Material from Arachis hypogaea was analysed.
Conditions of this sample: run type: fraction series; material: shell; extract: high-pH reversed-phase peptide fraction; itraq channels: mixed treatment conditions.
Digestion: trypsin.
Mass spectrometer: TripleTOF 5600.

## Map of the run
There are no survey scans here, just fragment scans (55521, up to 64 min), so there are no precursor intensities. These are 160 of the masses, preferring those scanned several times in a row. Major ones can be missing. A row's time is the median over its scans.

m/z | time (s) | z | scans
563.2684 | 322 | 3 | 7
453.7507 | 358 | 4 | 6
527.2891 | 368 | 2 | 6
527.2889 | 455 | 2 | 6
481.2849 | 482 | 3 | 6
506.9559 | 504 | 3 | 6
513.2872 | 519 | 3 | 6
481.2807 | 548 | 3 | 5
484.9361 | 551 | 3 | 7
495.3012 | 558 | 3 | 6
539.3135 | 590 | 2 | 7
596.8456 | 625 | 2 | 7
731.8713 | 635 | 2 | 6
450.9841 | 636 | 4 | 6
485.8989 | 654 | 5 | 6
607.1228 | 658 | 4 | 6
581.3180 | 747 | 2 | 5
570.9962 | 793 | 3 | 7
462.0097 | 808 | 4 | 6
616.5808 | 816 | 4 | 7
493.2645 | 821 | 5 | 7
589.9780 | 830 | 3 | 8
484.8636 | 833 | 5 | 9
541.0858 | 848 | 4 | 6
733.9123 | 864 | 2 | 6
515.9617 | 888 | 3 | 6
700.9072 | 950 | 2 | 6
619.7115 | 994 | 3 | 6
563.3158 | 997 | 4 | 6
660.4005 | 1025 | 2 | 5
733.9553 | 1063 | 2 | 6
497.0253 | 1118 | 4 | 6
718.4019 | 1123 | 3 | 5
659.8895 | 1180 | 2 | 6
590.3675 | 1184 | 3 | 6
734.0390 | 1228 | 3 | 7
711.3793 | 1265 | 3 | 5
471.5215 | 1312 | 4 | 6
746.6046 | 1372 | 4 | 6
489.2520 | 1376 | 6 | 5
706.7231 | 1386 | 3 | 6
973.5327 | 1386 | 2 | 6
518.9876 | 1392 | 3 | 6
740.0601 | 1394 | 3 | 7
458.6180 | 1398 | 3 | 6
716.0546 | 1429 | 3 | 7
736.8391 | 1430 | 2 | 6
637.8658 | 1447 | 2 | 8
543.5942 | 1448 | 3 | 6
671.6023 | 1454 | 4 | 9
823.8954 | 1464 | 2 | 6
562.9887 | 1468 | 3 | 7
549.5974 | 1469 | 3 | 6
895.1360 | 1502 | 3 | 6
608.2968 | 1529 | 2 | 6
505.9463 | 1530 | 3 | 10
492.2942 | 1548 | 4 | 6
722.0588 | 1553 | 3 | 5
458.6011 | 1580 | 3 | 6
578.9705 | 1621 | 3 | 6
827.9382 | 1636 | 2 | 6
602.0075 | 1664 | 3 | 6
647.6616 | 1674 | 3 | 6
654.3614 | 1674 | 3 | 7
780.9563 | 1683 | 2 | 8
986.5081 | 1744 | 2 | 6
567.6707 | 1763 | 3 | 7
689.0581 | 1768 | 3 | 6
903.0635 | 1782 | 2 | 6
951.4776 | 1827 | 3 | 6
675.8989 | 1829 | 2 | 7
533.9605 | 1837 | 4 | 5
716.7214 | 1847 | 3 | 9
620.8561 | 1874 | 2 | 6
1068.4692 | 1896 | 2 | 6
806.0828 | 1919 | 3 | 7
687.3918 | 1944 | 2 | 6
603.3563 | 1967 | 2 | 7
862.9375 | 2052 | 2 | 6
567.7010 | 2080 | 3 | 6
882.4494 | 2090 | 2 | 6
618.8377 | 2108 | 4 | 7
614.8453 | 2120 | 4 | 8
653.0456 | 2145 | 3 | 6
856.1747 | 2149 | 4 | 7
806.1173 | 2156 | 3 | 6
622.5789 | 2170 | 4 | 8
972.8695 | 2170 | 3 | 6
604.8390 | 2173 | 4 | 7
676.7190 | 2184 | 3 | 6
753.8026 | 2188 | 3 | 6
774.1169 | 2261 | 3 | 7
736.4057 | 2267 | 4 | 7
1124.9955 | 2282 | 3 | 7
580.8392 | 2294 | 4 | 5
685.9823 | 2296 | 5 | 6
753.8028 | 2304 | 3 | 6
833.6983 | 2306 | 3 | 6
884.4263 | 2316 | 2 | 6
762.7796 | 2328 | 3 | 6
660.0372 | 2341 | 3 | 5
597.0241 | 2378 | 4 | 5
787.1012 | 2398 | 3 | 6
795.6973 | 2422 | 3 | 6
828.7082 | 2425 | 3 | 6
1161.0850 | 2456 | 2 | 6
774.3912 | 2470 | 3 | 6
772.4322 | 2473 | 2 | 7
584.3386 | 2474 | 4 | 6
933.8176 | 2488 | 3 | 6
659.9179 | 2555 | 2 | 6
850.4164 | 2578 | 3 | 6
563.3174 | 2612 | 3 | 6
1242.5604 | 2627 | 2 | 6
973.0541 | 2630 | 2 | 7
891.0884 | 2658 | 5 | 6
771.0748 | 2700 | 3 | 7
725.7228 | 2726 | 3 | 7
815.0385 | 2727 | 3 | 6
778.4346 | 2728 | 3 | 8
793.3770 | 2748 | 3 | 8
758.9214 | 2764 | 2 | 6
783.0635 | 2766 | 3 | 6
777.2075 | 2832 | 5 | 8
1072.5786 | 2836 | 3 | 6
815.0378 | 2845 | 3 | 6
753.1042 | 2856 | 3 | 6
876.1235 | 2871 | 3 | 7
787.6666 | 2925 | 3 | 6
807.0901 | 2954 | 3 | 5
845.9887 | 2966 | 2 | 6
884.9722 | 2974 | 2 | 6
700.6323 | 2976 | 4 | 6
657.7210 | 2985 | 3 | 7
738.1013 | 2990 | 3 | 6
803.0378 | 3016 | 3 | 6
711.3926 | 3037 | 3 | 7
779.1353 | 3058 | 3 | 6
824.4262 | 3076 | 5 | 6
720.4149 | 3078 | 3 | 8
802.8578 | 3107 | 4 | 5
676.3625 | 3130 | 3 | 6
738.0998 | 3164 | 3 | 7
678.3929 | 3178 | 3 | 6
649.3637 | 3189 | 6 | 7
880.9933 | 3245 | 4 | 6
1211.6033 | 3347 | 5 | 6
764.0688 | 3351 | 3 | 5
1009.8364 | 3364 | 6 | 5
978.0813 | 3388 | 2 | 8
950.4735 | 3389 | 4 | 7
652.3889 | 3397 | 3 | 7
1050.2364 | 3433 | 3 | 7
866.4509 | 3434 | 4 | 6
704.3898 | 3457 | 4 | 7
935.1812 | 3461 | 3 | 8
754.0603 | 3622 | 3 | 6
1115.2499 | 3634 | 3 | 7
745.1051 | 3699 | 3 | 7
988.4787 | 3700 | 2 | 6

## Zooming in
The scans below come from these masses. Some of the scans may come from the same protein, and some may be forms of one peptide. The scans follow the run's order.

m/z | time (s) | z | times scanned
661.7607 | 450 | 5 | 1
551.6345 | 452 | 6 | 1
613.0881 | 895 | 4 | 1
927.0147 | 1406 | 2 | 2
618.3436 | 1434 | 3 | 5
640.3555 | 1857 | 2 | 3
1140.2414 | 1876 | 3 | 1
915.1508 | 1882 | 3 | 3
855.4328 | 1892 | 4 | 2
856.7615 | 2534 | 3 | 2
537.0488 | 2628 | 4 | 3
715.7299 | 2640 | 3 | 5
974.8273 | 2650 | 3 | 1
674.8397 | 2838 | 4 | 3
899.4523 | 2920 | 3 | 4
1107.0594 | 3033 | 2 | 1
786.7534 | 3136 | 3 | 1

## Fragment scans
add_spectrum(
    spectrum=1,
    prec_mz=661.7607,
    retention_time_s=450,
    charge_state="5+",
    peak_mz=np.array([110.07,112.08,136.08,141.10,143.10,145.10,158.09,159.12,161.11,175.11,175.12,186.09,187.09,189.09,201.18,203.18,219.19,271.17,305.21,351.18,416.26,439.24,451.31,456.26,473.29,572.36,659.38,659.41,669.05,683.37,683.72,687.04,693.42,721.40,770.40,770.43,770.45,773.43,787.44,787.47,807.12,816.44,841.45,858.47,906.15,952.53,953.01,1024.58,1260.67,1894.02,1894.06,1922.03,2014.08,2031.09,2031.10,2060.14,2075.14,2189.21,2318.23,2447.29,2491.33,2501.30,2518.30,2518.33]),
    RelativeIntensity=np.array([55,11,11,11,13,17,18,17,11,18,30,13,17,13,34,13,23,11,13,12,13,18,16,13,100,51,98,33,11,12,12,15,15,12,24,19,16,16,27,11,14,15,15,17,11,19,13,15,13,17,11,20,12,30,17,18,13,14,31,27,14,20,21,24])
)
Explained peaks: y3 (416.26) | y4 (473.29) | y5 (572.36) | y6 (659.38) | y7 (787.44) | y8 (858.47) | y23+++ (906.15) | b7 (1260.67) | b15 (2189.21) | b16 (2318.23) | b16+++ (773.43) | b17 (2447.29) | b17+++ (816.44) | b18 (2518.33) | y1-NH3 (158.09) | y2-NH3 (271.17) | y4-NH3 (456.26) | y7-NH3 (770.43) | y8-NH3 (841.45) | b13-NH3 (1922.03) | b18-NH3 (2501.30) | imm. H (110.07) | imm. Y (136.08)
Top hit: (+304.21)-RQNHTYRPNRPLTHIEEAQSVGQLR
Confidence: high
Runners-up: none

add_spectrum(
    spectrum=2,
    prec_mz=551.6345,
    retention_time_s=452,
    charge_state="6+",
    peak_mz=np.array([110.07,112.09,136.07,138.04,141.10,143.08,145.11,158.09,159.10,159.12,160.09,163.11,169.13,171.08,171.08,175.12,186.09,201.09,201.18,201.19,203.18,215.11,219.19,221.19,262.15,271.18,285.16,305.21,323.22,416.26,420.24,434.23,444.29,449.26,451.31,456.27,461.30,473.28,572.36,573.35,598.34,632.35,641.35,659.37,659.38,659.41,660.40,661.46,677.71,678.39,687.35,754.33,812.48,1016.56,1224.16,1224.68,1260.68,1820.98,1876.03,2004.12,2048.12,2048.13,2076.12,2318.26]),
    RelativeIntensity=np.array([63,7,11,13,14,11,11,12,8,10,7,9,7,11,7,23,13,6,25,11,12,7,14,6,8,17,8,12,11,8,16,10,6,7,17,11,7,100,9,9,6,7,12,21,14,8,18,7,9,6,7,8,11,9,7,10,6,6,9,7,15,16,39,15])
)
Same neutral mass as scan 1, in a different charge state and at about the same time. The peaks in common include that scan's b7, b16, y3, y4 and y6.
Explained peaks: y1 (175.12) | y3 (416.26) | y4 (473.28) | y6 (659.38) | b1 (461.30) | b7 (1260.68) | b14 (2076.12) | b16 (2318.26) | b17++ (1224.16) | y1-NH3 (158.09) | y2-NH3 (271.18) | b12-NH3 (1820.98) | a14 (2048.13) | imm. H (110.07) | imm. R-NH3 (112.09) | imm. Y (136.07)
Top hit: (+304.21)-RQNHTYRPNRPLTHIEEAQSVGQLR
Confidence: high
Runners-up: none

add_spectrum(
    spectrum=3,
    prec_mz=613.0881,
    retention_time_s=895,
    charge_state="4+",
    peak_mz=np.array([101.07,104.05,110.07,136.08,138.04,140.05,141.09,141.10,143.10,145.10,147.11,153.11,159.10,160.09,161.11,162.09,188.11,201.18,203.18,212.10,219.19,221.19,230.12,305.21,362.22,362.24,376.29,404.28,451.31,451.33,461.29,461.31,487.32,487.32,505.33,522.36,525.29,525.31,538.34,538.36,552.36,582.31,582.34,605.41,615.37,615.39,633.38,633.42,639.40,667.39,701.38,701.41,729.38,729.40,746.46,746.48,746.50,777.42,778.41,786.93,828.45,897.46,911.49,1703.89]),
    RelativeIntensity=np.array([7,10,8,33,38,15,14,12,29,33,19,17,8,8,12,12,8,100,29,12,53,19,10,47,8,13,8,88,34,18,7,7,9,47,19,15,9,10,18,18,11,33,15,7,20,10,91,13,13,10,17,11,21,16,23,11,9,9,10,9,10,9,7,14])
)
Explained peaks: y1 (451.31) | y2 (538.36) | y3 (667.39) | y8++ (786.93) | y9 (1703.89) | b1 (404.28) | b2 (505.33) | b3 (633.38) | b4 (746.48) | y8-NH3++ (778.41) | b2-H2O (487.32) | b3-H2O (615.37) | a1 (376.29) | a3 (605.41) | int. NDK(+304.21)D (777.42) | imm. Q (101.07) | imm. M (104.05)
Top hit: (+304.21)-VTQIMNDK(+304.21)DEESK(+304.21)
Confidence: very high
Runners-up: none

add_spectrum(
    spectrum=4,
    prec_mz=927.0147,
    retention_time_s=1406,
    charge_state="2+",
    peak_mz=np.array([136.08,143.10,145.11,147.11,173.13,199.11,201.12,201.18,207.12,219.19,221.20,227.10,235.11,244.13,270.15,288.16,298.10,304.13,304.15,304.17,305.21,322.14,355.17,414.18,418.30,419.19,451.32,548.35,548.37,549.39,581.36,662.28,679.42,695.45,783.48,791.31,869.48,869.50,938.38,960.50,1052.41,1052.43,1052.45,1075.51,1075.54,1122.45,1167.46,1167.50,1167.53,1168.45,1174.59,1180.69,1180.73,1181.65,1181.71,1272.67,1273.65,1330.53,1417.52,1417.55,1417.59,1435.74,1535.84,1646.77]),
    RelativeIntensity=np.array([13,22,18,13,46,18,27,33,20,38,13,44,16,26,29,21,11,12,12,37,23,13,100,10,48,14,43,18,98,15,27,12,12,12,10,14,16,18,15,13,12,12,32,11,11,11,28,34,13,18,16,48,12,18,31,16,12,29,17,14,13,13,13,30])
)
Explained peaks: y1 (451.32) | y3 (679.42) | y8 (1272.67) | b1 (418.30) | b2 (581.36) | b5 (960.50) | b6 (1075.51) | b7 (1174.59) | b8 (1273.65) | imm. Y (136.08) | tag ion (305.21)
Top hit: (+304.21)-LYTYDDVVEK(+304.21)
Confidence: very high
Runners-up: none

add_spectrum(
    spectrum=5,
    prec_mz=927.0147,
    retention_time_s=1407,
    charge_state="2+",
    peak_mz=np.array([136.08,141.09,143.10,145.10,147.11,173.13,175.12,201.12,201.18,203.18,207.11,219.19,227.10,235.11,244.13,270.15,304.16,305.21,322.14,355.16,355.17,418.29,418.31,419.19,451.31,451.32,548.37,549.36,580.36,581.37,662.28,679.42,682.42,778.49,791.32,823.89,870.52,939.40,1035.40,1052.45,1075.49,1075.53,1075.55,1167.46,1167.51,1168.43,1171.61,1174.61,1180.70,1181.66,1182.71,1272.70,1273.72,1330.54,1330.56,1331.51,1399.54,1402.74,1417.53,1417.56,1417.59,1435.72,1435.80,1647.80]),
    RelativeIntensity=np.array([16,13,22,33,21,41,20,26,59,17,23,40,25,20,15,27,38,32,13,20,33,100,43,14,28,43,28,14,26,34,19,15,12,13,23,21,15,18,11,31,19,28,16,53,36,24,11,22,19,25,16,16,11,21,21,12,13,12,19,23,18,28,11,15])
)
The same precursor as scan 4 and at about the same time. Shared peaks include scan 4's b1, b2, b6, b7, y1 and y3.
Explained peaks: y1 (451.32) | y2 (580.36) | y3 (679.42) | y4 (778.49) | y7 (1171.61) | y9 (1435.72) | b1 (418.29) | b2 (581.37) | b3 (682.42) | b6 (1075.53) | b7 (1174.61) | imm. Y (136.08) | tag ion (305.21)
Top hit: (+304.21)-LYTYDDVVEK(+304.21)
Confidence: very high
Runners-up: none

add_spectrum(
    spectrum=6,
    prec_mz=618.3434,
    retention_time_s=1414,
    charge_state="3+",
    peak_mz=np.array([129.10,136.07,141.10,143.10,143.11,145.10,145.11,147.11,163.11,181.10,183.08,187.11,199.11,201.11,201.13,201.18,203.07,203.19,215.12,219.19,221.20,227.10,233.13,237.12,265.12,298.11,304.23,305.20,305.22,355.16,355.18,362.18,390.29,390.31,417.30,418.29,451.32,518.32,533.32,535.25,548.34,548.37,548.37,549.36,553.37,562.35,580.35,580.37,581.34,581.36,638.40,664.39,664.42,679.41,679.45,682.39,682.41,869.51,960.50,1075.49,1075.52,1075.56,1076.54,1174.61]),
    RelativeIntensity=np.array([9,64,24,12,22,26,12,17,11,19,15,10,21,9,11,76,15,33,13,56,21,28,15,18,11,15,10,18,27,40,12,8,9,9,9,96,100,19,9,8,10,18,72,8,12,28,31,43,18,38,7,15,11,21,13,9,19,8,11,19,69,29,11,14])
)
Same neutral mass as scan 4, in a different charge state and at about the same time. Shared peaks include that scan's b1, b2, b5, b6, b7 and y1.
Explained peaks: y1 (451.32) | y2 (580.35) | b1 (418.29) | b2 (581.36) | b3 (682.41) | b5 (960.50) | b6 (1075.52) | b7 (1174.61) | y2-H2O (562.35) | b3-H2O (664.39) | a1 (390.29) | a2 (553.37) | imm. Y (136.07)
Top hit: (+304.21)-LYTYDDVVEK(+304.21)
Confidence: very high
Runners-up: none

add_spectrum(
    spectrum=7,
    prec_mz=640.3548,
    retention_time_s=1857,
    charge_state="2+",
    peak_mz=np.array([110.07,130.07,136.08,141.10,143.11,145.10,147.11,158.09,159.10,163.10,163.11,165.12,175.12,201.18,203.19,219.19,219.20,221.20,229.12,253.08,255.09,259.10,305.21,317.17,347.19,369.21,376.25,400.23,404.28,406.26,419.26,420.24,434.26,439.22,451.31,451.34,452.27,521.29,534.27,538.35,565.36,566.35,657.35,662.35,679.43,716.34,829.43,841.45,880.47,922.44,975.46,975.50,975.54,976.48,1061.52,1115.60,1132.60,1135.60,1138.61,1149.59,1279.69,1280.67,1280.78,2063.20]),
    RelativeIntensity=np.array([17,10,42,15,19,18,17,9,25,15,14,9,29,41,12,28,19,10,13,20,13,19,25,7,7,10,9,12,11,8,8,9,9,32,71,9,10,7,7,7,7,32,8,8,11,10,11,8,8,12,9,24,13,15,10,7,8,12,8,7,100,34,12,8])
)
Explained peaks: y1 (175.12) | y3 (439.22) | b2 (565.36) | y1-NH3 (158.09) | precursor (1279.69) | imm. Y (136.08) | tag ion (305.21)
Top hit: (+304.21)-FLFETYR
Confidence: low
Runners-up: (+304.21)-SEM(+15.99)LVGPAR (very low)
The evidence is split between these peptides.

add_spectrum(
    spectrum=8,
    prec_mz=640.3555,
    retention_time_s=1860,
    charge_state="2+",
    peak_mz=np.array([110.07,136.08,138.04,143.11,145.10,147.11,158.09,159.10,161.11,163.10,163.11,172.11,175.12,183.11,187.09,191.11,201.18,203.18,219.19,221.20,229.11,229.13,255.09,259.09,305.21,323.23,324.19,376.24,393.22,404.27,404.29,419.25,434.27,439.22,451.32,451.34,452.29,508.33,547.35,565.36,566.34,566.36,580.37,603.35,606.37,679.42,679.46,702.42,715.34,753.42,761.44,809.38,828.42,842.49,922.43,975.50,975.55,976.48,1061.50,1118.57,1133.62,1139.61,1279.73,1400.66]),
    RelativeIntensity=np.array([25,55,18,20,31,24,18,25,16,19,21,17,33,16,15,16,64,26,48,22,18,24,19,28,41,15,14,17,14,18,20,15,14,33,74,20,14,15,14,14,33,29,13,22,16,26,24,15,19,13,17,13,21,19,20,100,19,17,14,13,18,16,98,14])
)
Explained peaks: y1 (175.12) | y5 (715.34) | y6 (828.42) | b1 (452.29) | b2 (565.36) | y1-NH3 (158.09) | b2-H2O (547.35) | imm. Y (136.08) | tag ion (305.21)
Top hit: (+304.21)-FLFETYR
Confidence: moderate
Runners-up: none

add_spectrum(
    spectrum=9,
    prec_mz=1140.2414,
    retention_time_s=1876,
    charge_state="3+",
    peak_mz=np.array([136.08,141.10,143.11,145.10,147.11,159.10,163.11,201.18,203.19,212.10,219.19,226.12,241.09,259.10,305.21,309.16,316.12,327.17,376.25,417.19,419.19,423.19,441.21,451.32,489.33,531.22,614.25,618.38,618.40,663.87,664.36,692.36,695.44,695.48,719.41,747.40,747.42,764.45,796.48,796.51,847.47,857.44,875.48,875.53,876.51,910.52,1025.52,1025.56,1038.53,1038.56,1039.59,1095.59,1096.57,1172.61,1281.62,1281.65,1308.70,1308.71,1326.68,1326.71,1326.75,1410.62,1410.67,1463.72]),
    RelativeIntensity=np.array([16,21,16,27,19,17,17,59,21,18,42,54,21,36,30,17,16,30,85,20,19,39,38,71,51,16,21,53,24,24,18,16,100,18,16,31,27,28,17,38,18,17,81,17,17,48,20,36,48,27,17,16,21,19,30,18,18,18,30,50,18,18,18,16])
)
Explained peaks: y1 (451.32) | y3 (695.44) | y4 (796.48) | y5 (910.52) | y6 (1025.56) | y7 (1172.61) | y9 (1326.71) | b1 (376.25) | b2 (489.33) | b3 (618.38) | b4 (747.42) | b5 (875.48) | b6 (1038.53) | b9 (1281.62) | b10 (1410.67) | y9-H2O (1308.70) | int. NP (212.10) | int. GEE (316.12) | int. PQTN (441.21) | int. PGFN(+0.98)N (531.22) | imm. Y (136.08)
Top hit: (+304.21)-ALEEQYGGEEELPQTNPGFN(+0.98)NTPFK(+304.21)
Confidence: high
Runners-up: (+304.21)-ALEEQYGGEEELPQTNPGFNN(+0.98)TPFK(+304.21) (very low)
The fragments leave the site open.

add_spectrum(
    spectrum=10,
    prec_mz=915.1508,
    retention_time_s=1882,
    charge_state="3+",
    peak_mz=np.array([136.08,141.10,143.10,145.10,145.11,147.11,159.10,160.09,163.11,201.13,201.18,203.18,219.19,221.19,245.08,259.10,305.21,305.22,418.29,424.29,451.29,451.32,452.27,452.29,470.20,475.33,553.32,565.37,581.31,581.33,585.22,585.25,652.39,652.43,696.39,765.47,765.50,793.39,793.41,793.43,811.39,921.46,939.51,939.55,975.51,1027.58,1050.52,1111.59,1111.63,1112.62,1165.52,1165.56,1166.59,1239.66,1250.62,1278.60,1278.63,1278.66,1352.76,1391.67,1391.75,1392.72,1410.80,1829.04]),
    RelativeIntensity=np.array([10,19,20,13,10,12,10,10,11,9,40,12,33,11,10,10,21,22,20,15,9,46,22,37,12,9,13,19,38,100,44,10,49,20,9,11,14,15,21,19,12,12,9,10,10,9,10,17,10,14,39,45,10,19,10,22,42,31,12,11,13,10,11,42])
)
Explained peaks: y1 (451.32) | y2 (565.37) | y3 (652.39) | y4 (765.47) | y6 (939.55) | y8 (1111.59) | y9 (1239.66) | y10 (1352.76) | b1 (452.29) | b2 (581.33) | b4 (793.41) | b5 (921.46) | b6 (1050.52) | b7 (1165.52) | b8 (1278.60) | a1 (424.29) | a2 (553.32) | int. PN(+0.98)QED (585.22)
Top hit: (+304.21)-FEPN(+0.98)QEDLILQGDSSISNK(+304.21)
Confidence: high
Runners-up: none

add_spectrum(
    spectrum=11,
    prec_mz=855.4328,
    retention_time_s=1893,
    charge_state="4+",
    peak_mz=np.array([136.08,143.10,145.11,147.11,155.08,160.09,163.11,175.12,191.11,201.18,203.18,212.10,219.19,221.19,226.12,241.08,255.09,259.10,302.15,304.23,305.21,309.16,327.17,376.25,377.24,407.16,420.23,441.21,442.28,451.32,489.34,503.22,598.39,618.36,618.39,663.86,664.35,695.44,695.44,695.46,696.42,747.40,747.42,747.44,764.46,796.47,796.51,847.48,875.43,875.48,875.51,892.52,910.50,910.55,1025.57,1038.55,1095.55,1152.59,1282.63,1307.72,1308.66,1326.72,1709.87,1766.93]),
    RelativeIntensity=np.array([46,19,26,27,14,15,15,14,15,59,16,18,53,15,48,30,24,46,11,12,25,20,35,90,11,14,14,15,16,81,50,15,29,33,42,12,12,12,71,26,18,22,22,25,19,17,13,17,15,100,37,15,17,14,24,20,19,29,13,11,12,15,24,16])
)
The same neutral mass as scan 9, at another charge and at about the same time. Shared peaks include scan 9's b2, b3, b4, b5, y1, y3, y6 and y9.
Explained peaks: y1 (451.32) | y2 (598.39) | y3 (695.44) | y5 (910.55) | y6 (1025.57) | y9 (1326.72) | y9++ (663.86) | y13 (1766.93) | b1 (376.25) | b2 (489.34) | b3 (618.39) | b4 (747.42) | b5 (875.48) | b6 (1038.55) | b7 (1095.55) | b8 (1152.59) | y5-H2O (892.52) | y13-NH3++ (875.43) | a5 (847.48) | int. PQ (226.12) | int. EE-H2O (241.08) | int. EE (259.10) | int. PQT-H2O (309.16) | int. PQT (327.17) | int. PQTN (441.21) | imm. Y (136.08) | tag ion (305.21)
Top hit: (+304.21)-ALEEQYGGEEELPQTNPGFN(+0.98)NTPFK(+304.21)
Confidence: high
Runners-up: (+304.21)-ALEEQYGGEEELPQTNPGFNN(+0.98)TPFK(+304.21) (very low)
The fragments leave the site open.

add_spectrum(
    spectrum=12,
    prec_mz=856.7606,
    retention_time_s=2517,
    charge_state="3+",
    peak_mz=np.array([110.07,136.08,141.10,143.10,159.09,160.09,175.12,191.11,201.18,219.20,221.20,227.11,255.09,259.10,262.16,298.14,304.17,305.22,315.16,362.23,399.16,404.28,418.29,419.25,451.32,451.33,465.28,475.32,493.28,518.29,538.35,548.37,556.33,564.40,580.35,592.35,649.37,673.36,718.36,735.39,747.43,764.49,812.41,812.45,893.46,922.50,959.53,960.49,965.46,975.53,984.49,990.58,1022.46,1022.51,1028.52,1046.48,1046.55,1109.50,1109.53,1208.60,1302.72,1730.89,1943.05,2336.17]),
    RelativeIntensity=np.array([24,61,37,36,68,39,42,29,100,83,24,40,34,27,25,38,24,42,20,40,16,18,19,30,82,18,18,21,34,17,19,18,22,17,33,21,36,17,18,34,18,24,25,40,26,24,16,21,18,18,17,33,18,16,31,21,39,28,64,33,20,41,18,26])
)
Explained peaks: y1 (175.12) | y7 (735.39) | y9 (965.46) | y10 (1022.46) | y11 (1109.50) | b1 (362.23) | b2 (493.28) | b3 (592.35) | b4 (649.37) | b5 (812.41) | b7 (1046.55) | y7-NH3 (718.36) | b7-H2O (1028.52) | a2 (465.28) | imm. Y (136.08) | imm. W (159.09)
Top hit: (+304.21)-GMVGYFSWQVSGDDTSSTLAR
Confidence: high
Runners-up: none

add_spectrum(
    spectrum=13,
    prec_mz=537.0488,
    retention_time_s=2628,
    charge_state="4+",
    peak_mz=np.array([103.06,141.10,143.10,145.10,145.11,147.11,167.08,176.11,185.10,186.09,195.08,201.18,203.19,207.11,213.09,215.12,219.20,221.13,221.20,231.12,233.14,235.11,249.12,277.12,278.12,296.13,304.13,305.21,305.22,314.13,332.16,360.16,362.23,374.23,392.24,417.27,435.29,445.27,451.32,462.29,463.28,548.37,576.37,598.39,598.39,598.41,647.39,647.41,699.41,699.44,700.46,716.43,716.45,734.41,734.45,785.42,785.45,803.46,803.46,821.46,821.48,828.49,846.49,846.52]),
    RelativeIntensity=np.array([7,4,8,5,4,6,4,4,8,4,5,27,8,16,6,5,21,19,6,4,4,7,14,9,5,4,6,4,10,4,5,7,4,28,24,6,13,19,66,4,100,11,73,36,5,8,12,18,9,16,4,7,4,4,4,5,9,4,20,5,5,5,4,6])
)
Explained peaks: y1 (451.32) | y2 (598.39) | y3 (699.44) | y4 (846.52) | y11++ (785.42) | b1 (392.24) | b2 (463.28) | b3 (576.37) | b4 (647.41) | b5 (734.45) | b6 (821.46) | y4-H2O (828.49) | b2-H2O (445.27) | b5-H2O (716.43) | b6-H2O (803.46) | a2 (435.29) | a3 (548.37) | int. SF-CO (207.11) | int. TF-CO (221.13) | int. SF (235.11) | int. TF (249.12) | int. FE (277.12) | tag ion (305.21)
Top hit: (+304.21)-SALASSFETTFTFK(+304.21)
Confidence: very high
Runners-up: none

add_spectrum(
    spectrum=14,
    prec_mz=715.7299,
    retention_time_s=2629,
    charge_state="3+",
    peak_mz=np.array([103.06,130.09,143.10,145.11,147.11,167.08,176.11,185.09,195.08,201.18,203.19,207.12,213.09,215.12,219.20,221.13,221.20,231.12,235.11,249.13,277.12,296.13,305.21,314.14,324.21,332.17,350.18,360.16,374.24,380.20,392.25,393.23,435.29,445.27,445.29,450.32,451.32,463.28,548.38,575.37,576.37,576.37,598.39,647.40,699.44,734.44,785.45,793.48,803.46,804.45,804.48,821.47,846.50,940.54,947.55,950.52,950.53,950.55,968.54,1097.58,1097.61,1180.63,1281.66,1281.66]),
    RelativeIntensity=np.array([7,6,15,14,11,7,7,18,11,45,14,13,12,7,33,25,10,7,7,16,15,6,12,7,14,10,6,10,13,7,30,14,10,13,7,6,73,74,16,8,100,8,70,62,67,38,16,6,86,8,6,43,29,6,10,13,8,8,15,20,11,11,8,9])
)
Same neutral mass as scan 13, at another charge and at about the same time. Recurring here: scan 13's b3, b4, b5, b6, y1, y2, y3 and y4.
Explained peaks: y1 (451.32) | y2 (598.39) | y3 (699.44) | y4 (846.50) | y5 (947.55) | b1 (392.25) | b2 (463.28) | b3 (576.37) | b4 (647.40) | b5 (734.44) | b6 (821.47) | b7 (968.54) | b8 (1097.58) | b2-H2O (445.27) | b6-H2O (803.46) | b7-H2O (950.52) | b9-H2O (1180.63) | b10-H2O (1281.66) | a2 (435.29) | a3 (548.38) | a7 (940.54) | int. SF-CO (207.12) | int. SF (235.11) | tag ion (305.21)
Top hit: (+304.21)-SALASSFETTFTFK(+304.21)
Confidence: very high
Runners-up: none

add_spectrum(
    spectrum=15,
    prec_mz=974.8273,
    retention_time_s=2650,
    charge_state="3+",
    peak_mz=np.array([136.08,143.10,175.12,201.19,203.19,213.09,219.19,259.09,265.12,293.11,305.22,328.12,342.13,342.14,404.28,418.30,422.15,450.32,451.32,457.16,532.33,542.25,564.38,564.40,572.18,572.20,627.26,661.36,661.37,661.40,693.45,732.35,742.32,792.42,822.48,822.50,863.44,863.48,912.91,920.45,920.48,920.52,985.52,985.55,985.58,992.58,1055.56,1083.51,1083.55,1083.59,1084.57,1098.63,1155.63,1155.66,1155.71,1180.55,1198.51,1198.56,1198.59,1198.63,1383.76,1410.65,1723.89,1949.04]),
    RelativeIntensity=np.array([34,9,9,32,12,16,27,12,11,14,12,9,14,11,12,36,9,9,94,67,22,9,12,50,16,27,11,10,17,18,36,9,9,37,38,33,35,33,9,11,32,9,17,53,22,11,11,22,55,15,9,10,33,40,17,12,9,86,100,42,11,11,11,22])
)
Explained peaks: y1 (451.32) | y2 (564.40) | y3 (693.45) | y4 (822.48) | y5 (985.55) | y6 (1098.63) | y7 (1155.66) | y9 (1383.76) | y13++ (920.45) | b1 (418.30) | b2 (532.33) | b3 (661.37) | b4 (792.42) | b5 (863.44) | b6 (920.48) | b7 (1083.55) | b8 (1198.56) | b10 (1410.65) | b8-H2O (1180.55) | int. DP (213.09) | int. YE (293.11) | int. PDE (342.13) | int. YEE (422.15) | int. PDEDIG (627.26) | imm. Y (136.08)
Top hit: (+304.21)-LNEMAGYDPDEDIGLYEEIK(+304.21)
Confidence: very high
Runners-up: none

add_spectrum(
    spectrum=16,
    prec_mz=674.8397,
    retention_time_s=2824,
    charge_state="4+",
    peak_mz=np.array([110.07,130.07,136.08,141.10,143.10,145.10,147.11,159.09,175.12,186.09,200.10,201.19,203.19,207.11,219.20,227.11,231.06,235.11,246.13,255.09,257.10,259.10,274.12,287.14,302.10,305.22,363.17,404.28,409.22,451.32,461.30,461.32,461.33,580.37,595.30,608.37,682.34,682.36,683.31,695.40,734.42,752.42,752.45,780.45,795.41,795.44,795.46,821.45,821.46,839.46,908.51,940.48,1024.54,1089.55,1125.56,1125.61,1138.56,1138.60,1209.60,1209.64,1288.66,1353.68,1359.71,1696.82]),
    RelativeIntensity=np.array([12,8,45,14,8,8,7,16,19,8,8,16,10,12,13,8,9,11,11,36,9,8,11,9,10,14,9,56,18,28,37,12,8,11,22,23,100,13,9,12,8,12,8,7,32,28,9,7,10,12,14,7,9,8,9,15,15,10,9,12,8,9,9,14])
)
Explained peaks: y1 (175.12) | y3 (409.22) | y4 (595.30) | y5 (682.34) | y6 (795.41) | y7 (908.51) | y9 (1138.56) | y10 (1209.60) | b1 (404.28) | b2 (461.30) | b3 (608.37) | b4 (695.40) | b5 (752.42) | b6 (839.46) | b10 (1288.66) | b11 (1359.71) | b5-H2O (734.42) | b6-H2O (821.45) | a3 (580.37) | int. AQ (200.10) | int. FS-CO (207.11) | int. N(+0.98)D (231.06) | int. FS (235.11) | int. SW (274.12) | int. TGQ (287.14) | int. AN(+0.98)D (302.10) | int. QYA (363.17) | imm. Y (136.08) | imm. W (159.09) | tag ion (305.22)
Top hit: (+304.21)-VGFSGSTGQYAQAN(+0.98)DILSWSFR
Confidence: high
Runners-up: none

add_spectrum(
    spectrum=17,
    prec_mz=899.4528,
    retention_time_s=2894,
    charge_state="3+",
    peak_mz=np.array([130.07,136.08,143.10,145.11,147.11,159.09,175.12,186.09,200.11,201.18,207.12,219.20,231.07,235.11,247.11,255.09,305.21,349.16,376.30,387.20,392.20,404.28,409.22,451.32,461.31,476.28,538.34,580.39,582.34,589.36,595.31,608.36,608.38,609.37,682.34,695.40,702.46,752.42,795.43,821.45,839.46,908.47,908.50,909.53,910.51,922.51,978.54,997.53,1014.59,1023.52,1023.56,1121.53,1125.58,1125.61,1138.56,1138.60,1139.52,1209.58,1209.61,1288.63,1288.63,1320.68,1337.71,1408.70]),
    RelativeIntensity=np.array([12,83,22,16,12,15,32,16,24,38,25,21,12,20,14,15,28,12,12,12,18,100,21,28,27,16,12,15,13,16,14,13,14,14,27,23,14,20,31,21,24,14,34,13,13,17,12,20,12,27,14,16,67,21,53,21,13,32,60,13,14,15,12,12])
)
The same neutral mass as scan 16, at another charge. Shared peaks include scan 16's b5, b6, b10, y3, y5, y7, y9 and y10.
Explained peaks: y3 (409.22) | y5 (682.34) | y7 (908.50) | y8 (1023.52) | y9 (1138.56) | y10 (1209.58) | y12 (1408.70) | b1 (404.28) | b2 (461.31) | b3 (608.38) | b4 (695.40) | b5 (752.42) | b6 (839.46) | b8 (997.53) | b9 (1125.58) | b10 (1288.63) | y3-NH3 (392.20) | y9-NH3 (1121.53) | b6-H2O (821.45) | imm. Y (136.08) | imm. W (159.09) | tag ion (305.21)
Top hit: (+304.21)-VGFSGSTGQYAQAN(+0.98)DILSWSFR
Confidence: very high
Runners-up: none

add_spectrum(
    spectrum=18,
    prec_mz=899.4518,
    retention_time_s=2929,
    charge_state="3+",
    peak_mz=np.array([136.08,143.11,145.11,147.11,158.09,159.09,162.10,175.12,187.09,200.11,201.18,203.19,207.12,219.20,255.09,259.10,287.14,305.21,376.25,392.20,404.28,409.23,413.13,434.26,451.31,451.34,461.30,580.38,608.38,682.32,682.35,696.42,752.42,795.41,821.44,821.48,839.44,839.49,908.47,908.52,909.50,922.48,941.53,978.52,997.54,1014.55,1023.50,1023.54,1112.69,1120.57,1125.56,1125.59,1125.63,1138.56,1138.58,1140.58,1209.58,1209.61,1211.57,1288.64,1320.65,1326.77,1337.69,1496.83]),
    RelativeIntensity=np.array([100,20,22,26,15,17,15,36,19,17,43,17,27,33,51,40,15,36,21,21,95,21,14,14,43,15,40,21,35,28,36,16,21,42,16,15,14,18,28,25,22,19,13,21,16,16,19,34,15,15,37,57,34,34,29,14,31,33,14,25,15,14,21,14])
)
Same precursor as scan 17. Recurring here: scan 17's b8, b9, b10, y3, y7, y8, y9 and y10.
Explained peaks: y1 (175.12) | y3 (409.23) | y5 (682.32) | y6 (795.41) | y7 (908.52) | y8 (1023.54) | y9 (1138.56) | y10 (1209.58) | b1 (404.28) | b2 (461.30) | b3 (608.38) | b5 (752.42) | b6 (839.44) | b8 (997.54) | b9 (1125.59) | b10 (1288.64) | y1-NH3 (158.09) | y3-NH3 (392.20) | b6-H2O (821.44) | b7-H2O (922.48) | a3 (580.38) | int. AQ (200.11) | imm. Y (136.08) | imm. W (159.09)
Top hit: (+304.21)-VGFSGSTGQYAQAN(+0.98)DILSWSFR
Confidence: high
Runners-up: none

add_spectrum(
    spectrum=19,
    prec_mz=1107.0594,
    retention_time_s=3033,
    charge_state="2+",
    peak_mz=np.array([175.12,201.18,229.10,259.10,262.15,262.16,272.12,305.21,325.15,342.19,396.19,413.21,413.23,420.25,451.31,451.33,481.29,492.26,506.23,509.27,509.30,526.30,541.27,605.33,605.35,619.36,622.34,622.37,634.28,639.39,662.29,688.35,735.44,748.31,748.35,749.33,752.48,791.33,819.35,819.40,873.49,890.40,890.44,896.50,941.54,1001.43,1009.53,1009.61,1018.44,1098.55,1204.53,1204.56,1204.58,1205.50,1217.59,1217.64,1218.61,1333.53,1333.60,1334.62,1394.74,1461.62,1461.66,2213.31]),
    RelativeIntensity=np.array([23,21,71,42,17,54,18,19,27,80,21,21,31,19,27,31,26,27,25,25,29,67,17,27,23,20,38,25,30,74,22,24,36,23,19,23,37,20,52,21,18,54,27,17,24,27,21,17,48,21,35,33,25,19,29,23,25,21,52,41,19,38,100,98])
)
Explained peaks: y2 (262.15) | y5 (634.28) | y6 (748.31) | y7 (819.35) | y8 (890.40) | y9 (1018.44) | y10 (1204.53) | y11 (1333.60) | y12 (1461.62) | b2 (229.10) | b4 (413.21) | b5 (526.30) | b6 (639.39) | b12 (1394.74) | y9-NH3 (1001.43) | b3-NH3 (325.15) | b4-NH3 (396.19) | b5-NH3 (509.27) | b6-NH3 (622.37) | b7-NH3 (735.44) | precursor-NH3++ (1098.55)
Top hit: NNLALLLQEWQAANQEDSR
Confidence: very high
Runners-up: none

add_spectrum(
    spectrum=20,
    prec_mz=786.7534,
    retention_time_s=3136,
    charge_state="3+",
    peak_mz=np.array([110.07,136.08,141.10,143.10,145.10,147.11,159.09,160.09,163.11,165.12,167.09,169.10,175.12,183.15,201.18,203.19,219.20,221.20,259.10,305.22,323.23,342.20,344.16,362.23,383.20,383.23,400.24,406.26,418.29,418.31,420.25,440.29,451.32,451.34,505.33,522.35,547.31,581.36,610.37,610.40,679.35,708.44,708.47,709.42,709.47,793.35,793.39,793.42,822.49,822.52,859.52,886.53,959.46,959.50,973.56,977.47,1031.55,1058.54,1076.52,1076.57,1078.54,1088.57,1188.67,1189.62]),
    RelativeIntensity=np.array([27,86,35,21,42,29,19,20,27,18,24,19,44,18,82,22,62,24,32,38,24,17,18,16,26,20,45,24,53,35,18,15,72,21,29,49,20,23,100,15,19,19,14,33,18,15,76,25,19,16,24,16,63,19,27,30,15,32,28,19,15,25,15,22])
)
Explained peaks: y1 (175.12) | y3 (400.24) | y5 (610.37) | y6++ (362.23) | y7 (886.53) | y8 (973.56) | y9 (1088.57) | b1 (418.29) | b2 (581.36) | b3 (709.42) | b4 (822.52) | y3-NH3 (383.20) | imm. Y (136.08) | tag ion (305.22)
Top hit: (+304.21)-IYQLM(+15.99)DSVDSYIPIPQR
Confidence: very high
Runners-up: none

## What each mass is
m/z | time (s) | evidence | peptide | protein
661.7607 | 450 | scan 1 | (+304.21)-RQNHTYRPNRPLTHIEEAQSVGQLR | ubiquitinyl hydrolase 1 (A0A445C4I0)
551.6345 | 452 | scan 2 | (+304.21)-RQNHTYRPNRPLTHIEEAQSVGQLR | ubiquitinyl hydrolase 1 (A0A445C4I0)
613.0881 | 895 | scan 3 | (+304.21)-VTQIMNDK(+304.21)DEESK(+304.21) | Elongation factor Tu (A0A445AB33)
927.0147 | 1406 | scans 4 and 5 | (+304.21)-LYTYDDVVEK(+304.21) | ubiquitinyl hydrolase 1 (A0A445C4I0)
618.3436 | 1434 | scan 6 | (+304.21)-LYTYDDVVEK(+304.21) | ubiquitinyl hydrolase 1 (A0A445C4I0)
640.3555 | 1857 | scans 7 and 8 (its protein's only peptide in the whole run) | (+304.21)-FLFETYR (uncertain) | indole-3-acetaldehyde oxidase (A0A445C4H5), if the peptide is right (rests on one peptide)
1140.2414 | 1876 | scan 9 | (+304.21)-ALEEQYGGEEELPQTNPGFN(+0.98)NTPFK(+304.21) (site uncertain) | ubiquitinyl hydrolase 1 (A0A445C4I0)
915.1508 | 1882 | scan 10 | (+304.21)-FEPN(+0.98)QEDLILQGDSSISNK(+304.21) | Legume lectin domain-containing protein (A0A445CGD5)
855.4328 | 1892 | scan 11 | (+304.21)-ALEEQYGGEEELPQTNPGFN(+0.98)NTPFK(+304.21) (site uncertain) | ubiquitinyl hydrolase 1 (A0A445C4I0)
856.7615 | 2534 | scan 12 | (+304.21)-GMVGYFSWQVSGDDTSSTLAR | GH18 domain-containing protein (A0A445EMV1)
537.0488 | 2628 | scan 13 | (+304.21)-SALASSFETTFTFK(+304.21) | Legume lectin domain-containing protein (A0A445CGD5)
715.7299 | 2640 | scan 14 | (+304.21)-SALASSFETTFTFK(+304.21) | Legume lectin domain-containing protein (A0A445CGD5)
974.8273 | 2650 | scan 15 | (+304.21)-LNEMAGYDPDEDIGLYEEIK(+304.21) | ubiquitinyl hydrolase 1 (A0A445C4I0)
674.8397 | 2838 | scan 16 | (+304.21)-VGFSGSTGQYAQAN(+0.98)DILSWSFR | Legume lectin domain-containing protein (A0A445CGD5)
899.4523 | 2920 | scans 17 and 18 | (+304.21)-VGFSGSTGQYAQAN(+0.98)DILSWSFR | Legume lectin domain-containing protein (A0A445CGD5)
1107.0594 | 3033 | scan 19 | NNLALLLQEWQAANQEDSR | GH18 domain-containing protein (A0A445EMV1)
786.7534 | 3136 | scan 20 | (+304.21)-IYQLM(+15.99)DSVDSYIPIPQR | Elongation factor Tu (A0A445AB33)

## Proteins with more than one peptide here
- Scans 1, 2, 4, 5, 6, 9, 11 and 15: 4 peptides of ubiquitinyl hydrolase 1 (Ahy_A07g031608, A0A445C4I0). These scans cover residues 484-508, 632-656, 727-746 and 827-836 of its 1173 residues.
- Scans 3 and 20: 2 peptides of Elongation factor Tu (Ahy_B03g068713, A0A445AB33). These scans cover residues 279-295 and 432-444 of its 489 residues.
- Scans 10, 13, 14, 16, 17 and 18: 3 peptides of Legume lectin domain-containing protein (Ahy_A07g036498, A0A445CGD5). These scans cover residues 11-29, 63-76 and 209-230 of its 278 residues.
- Scans 12 and 19: 2 peptides of GH18 domain-containing protein (Ahy_A01g001338, A0A445EMV1). These scans cover residues 149-167 and 342-362 of its 387 residues.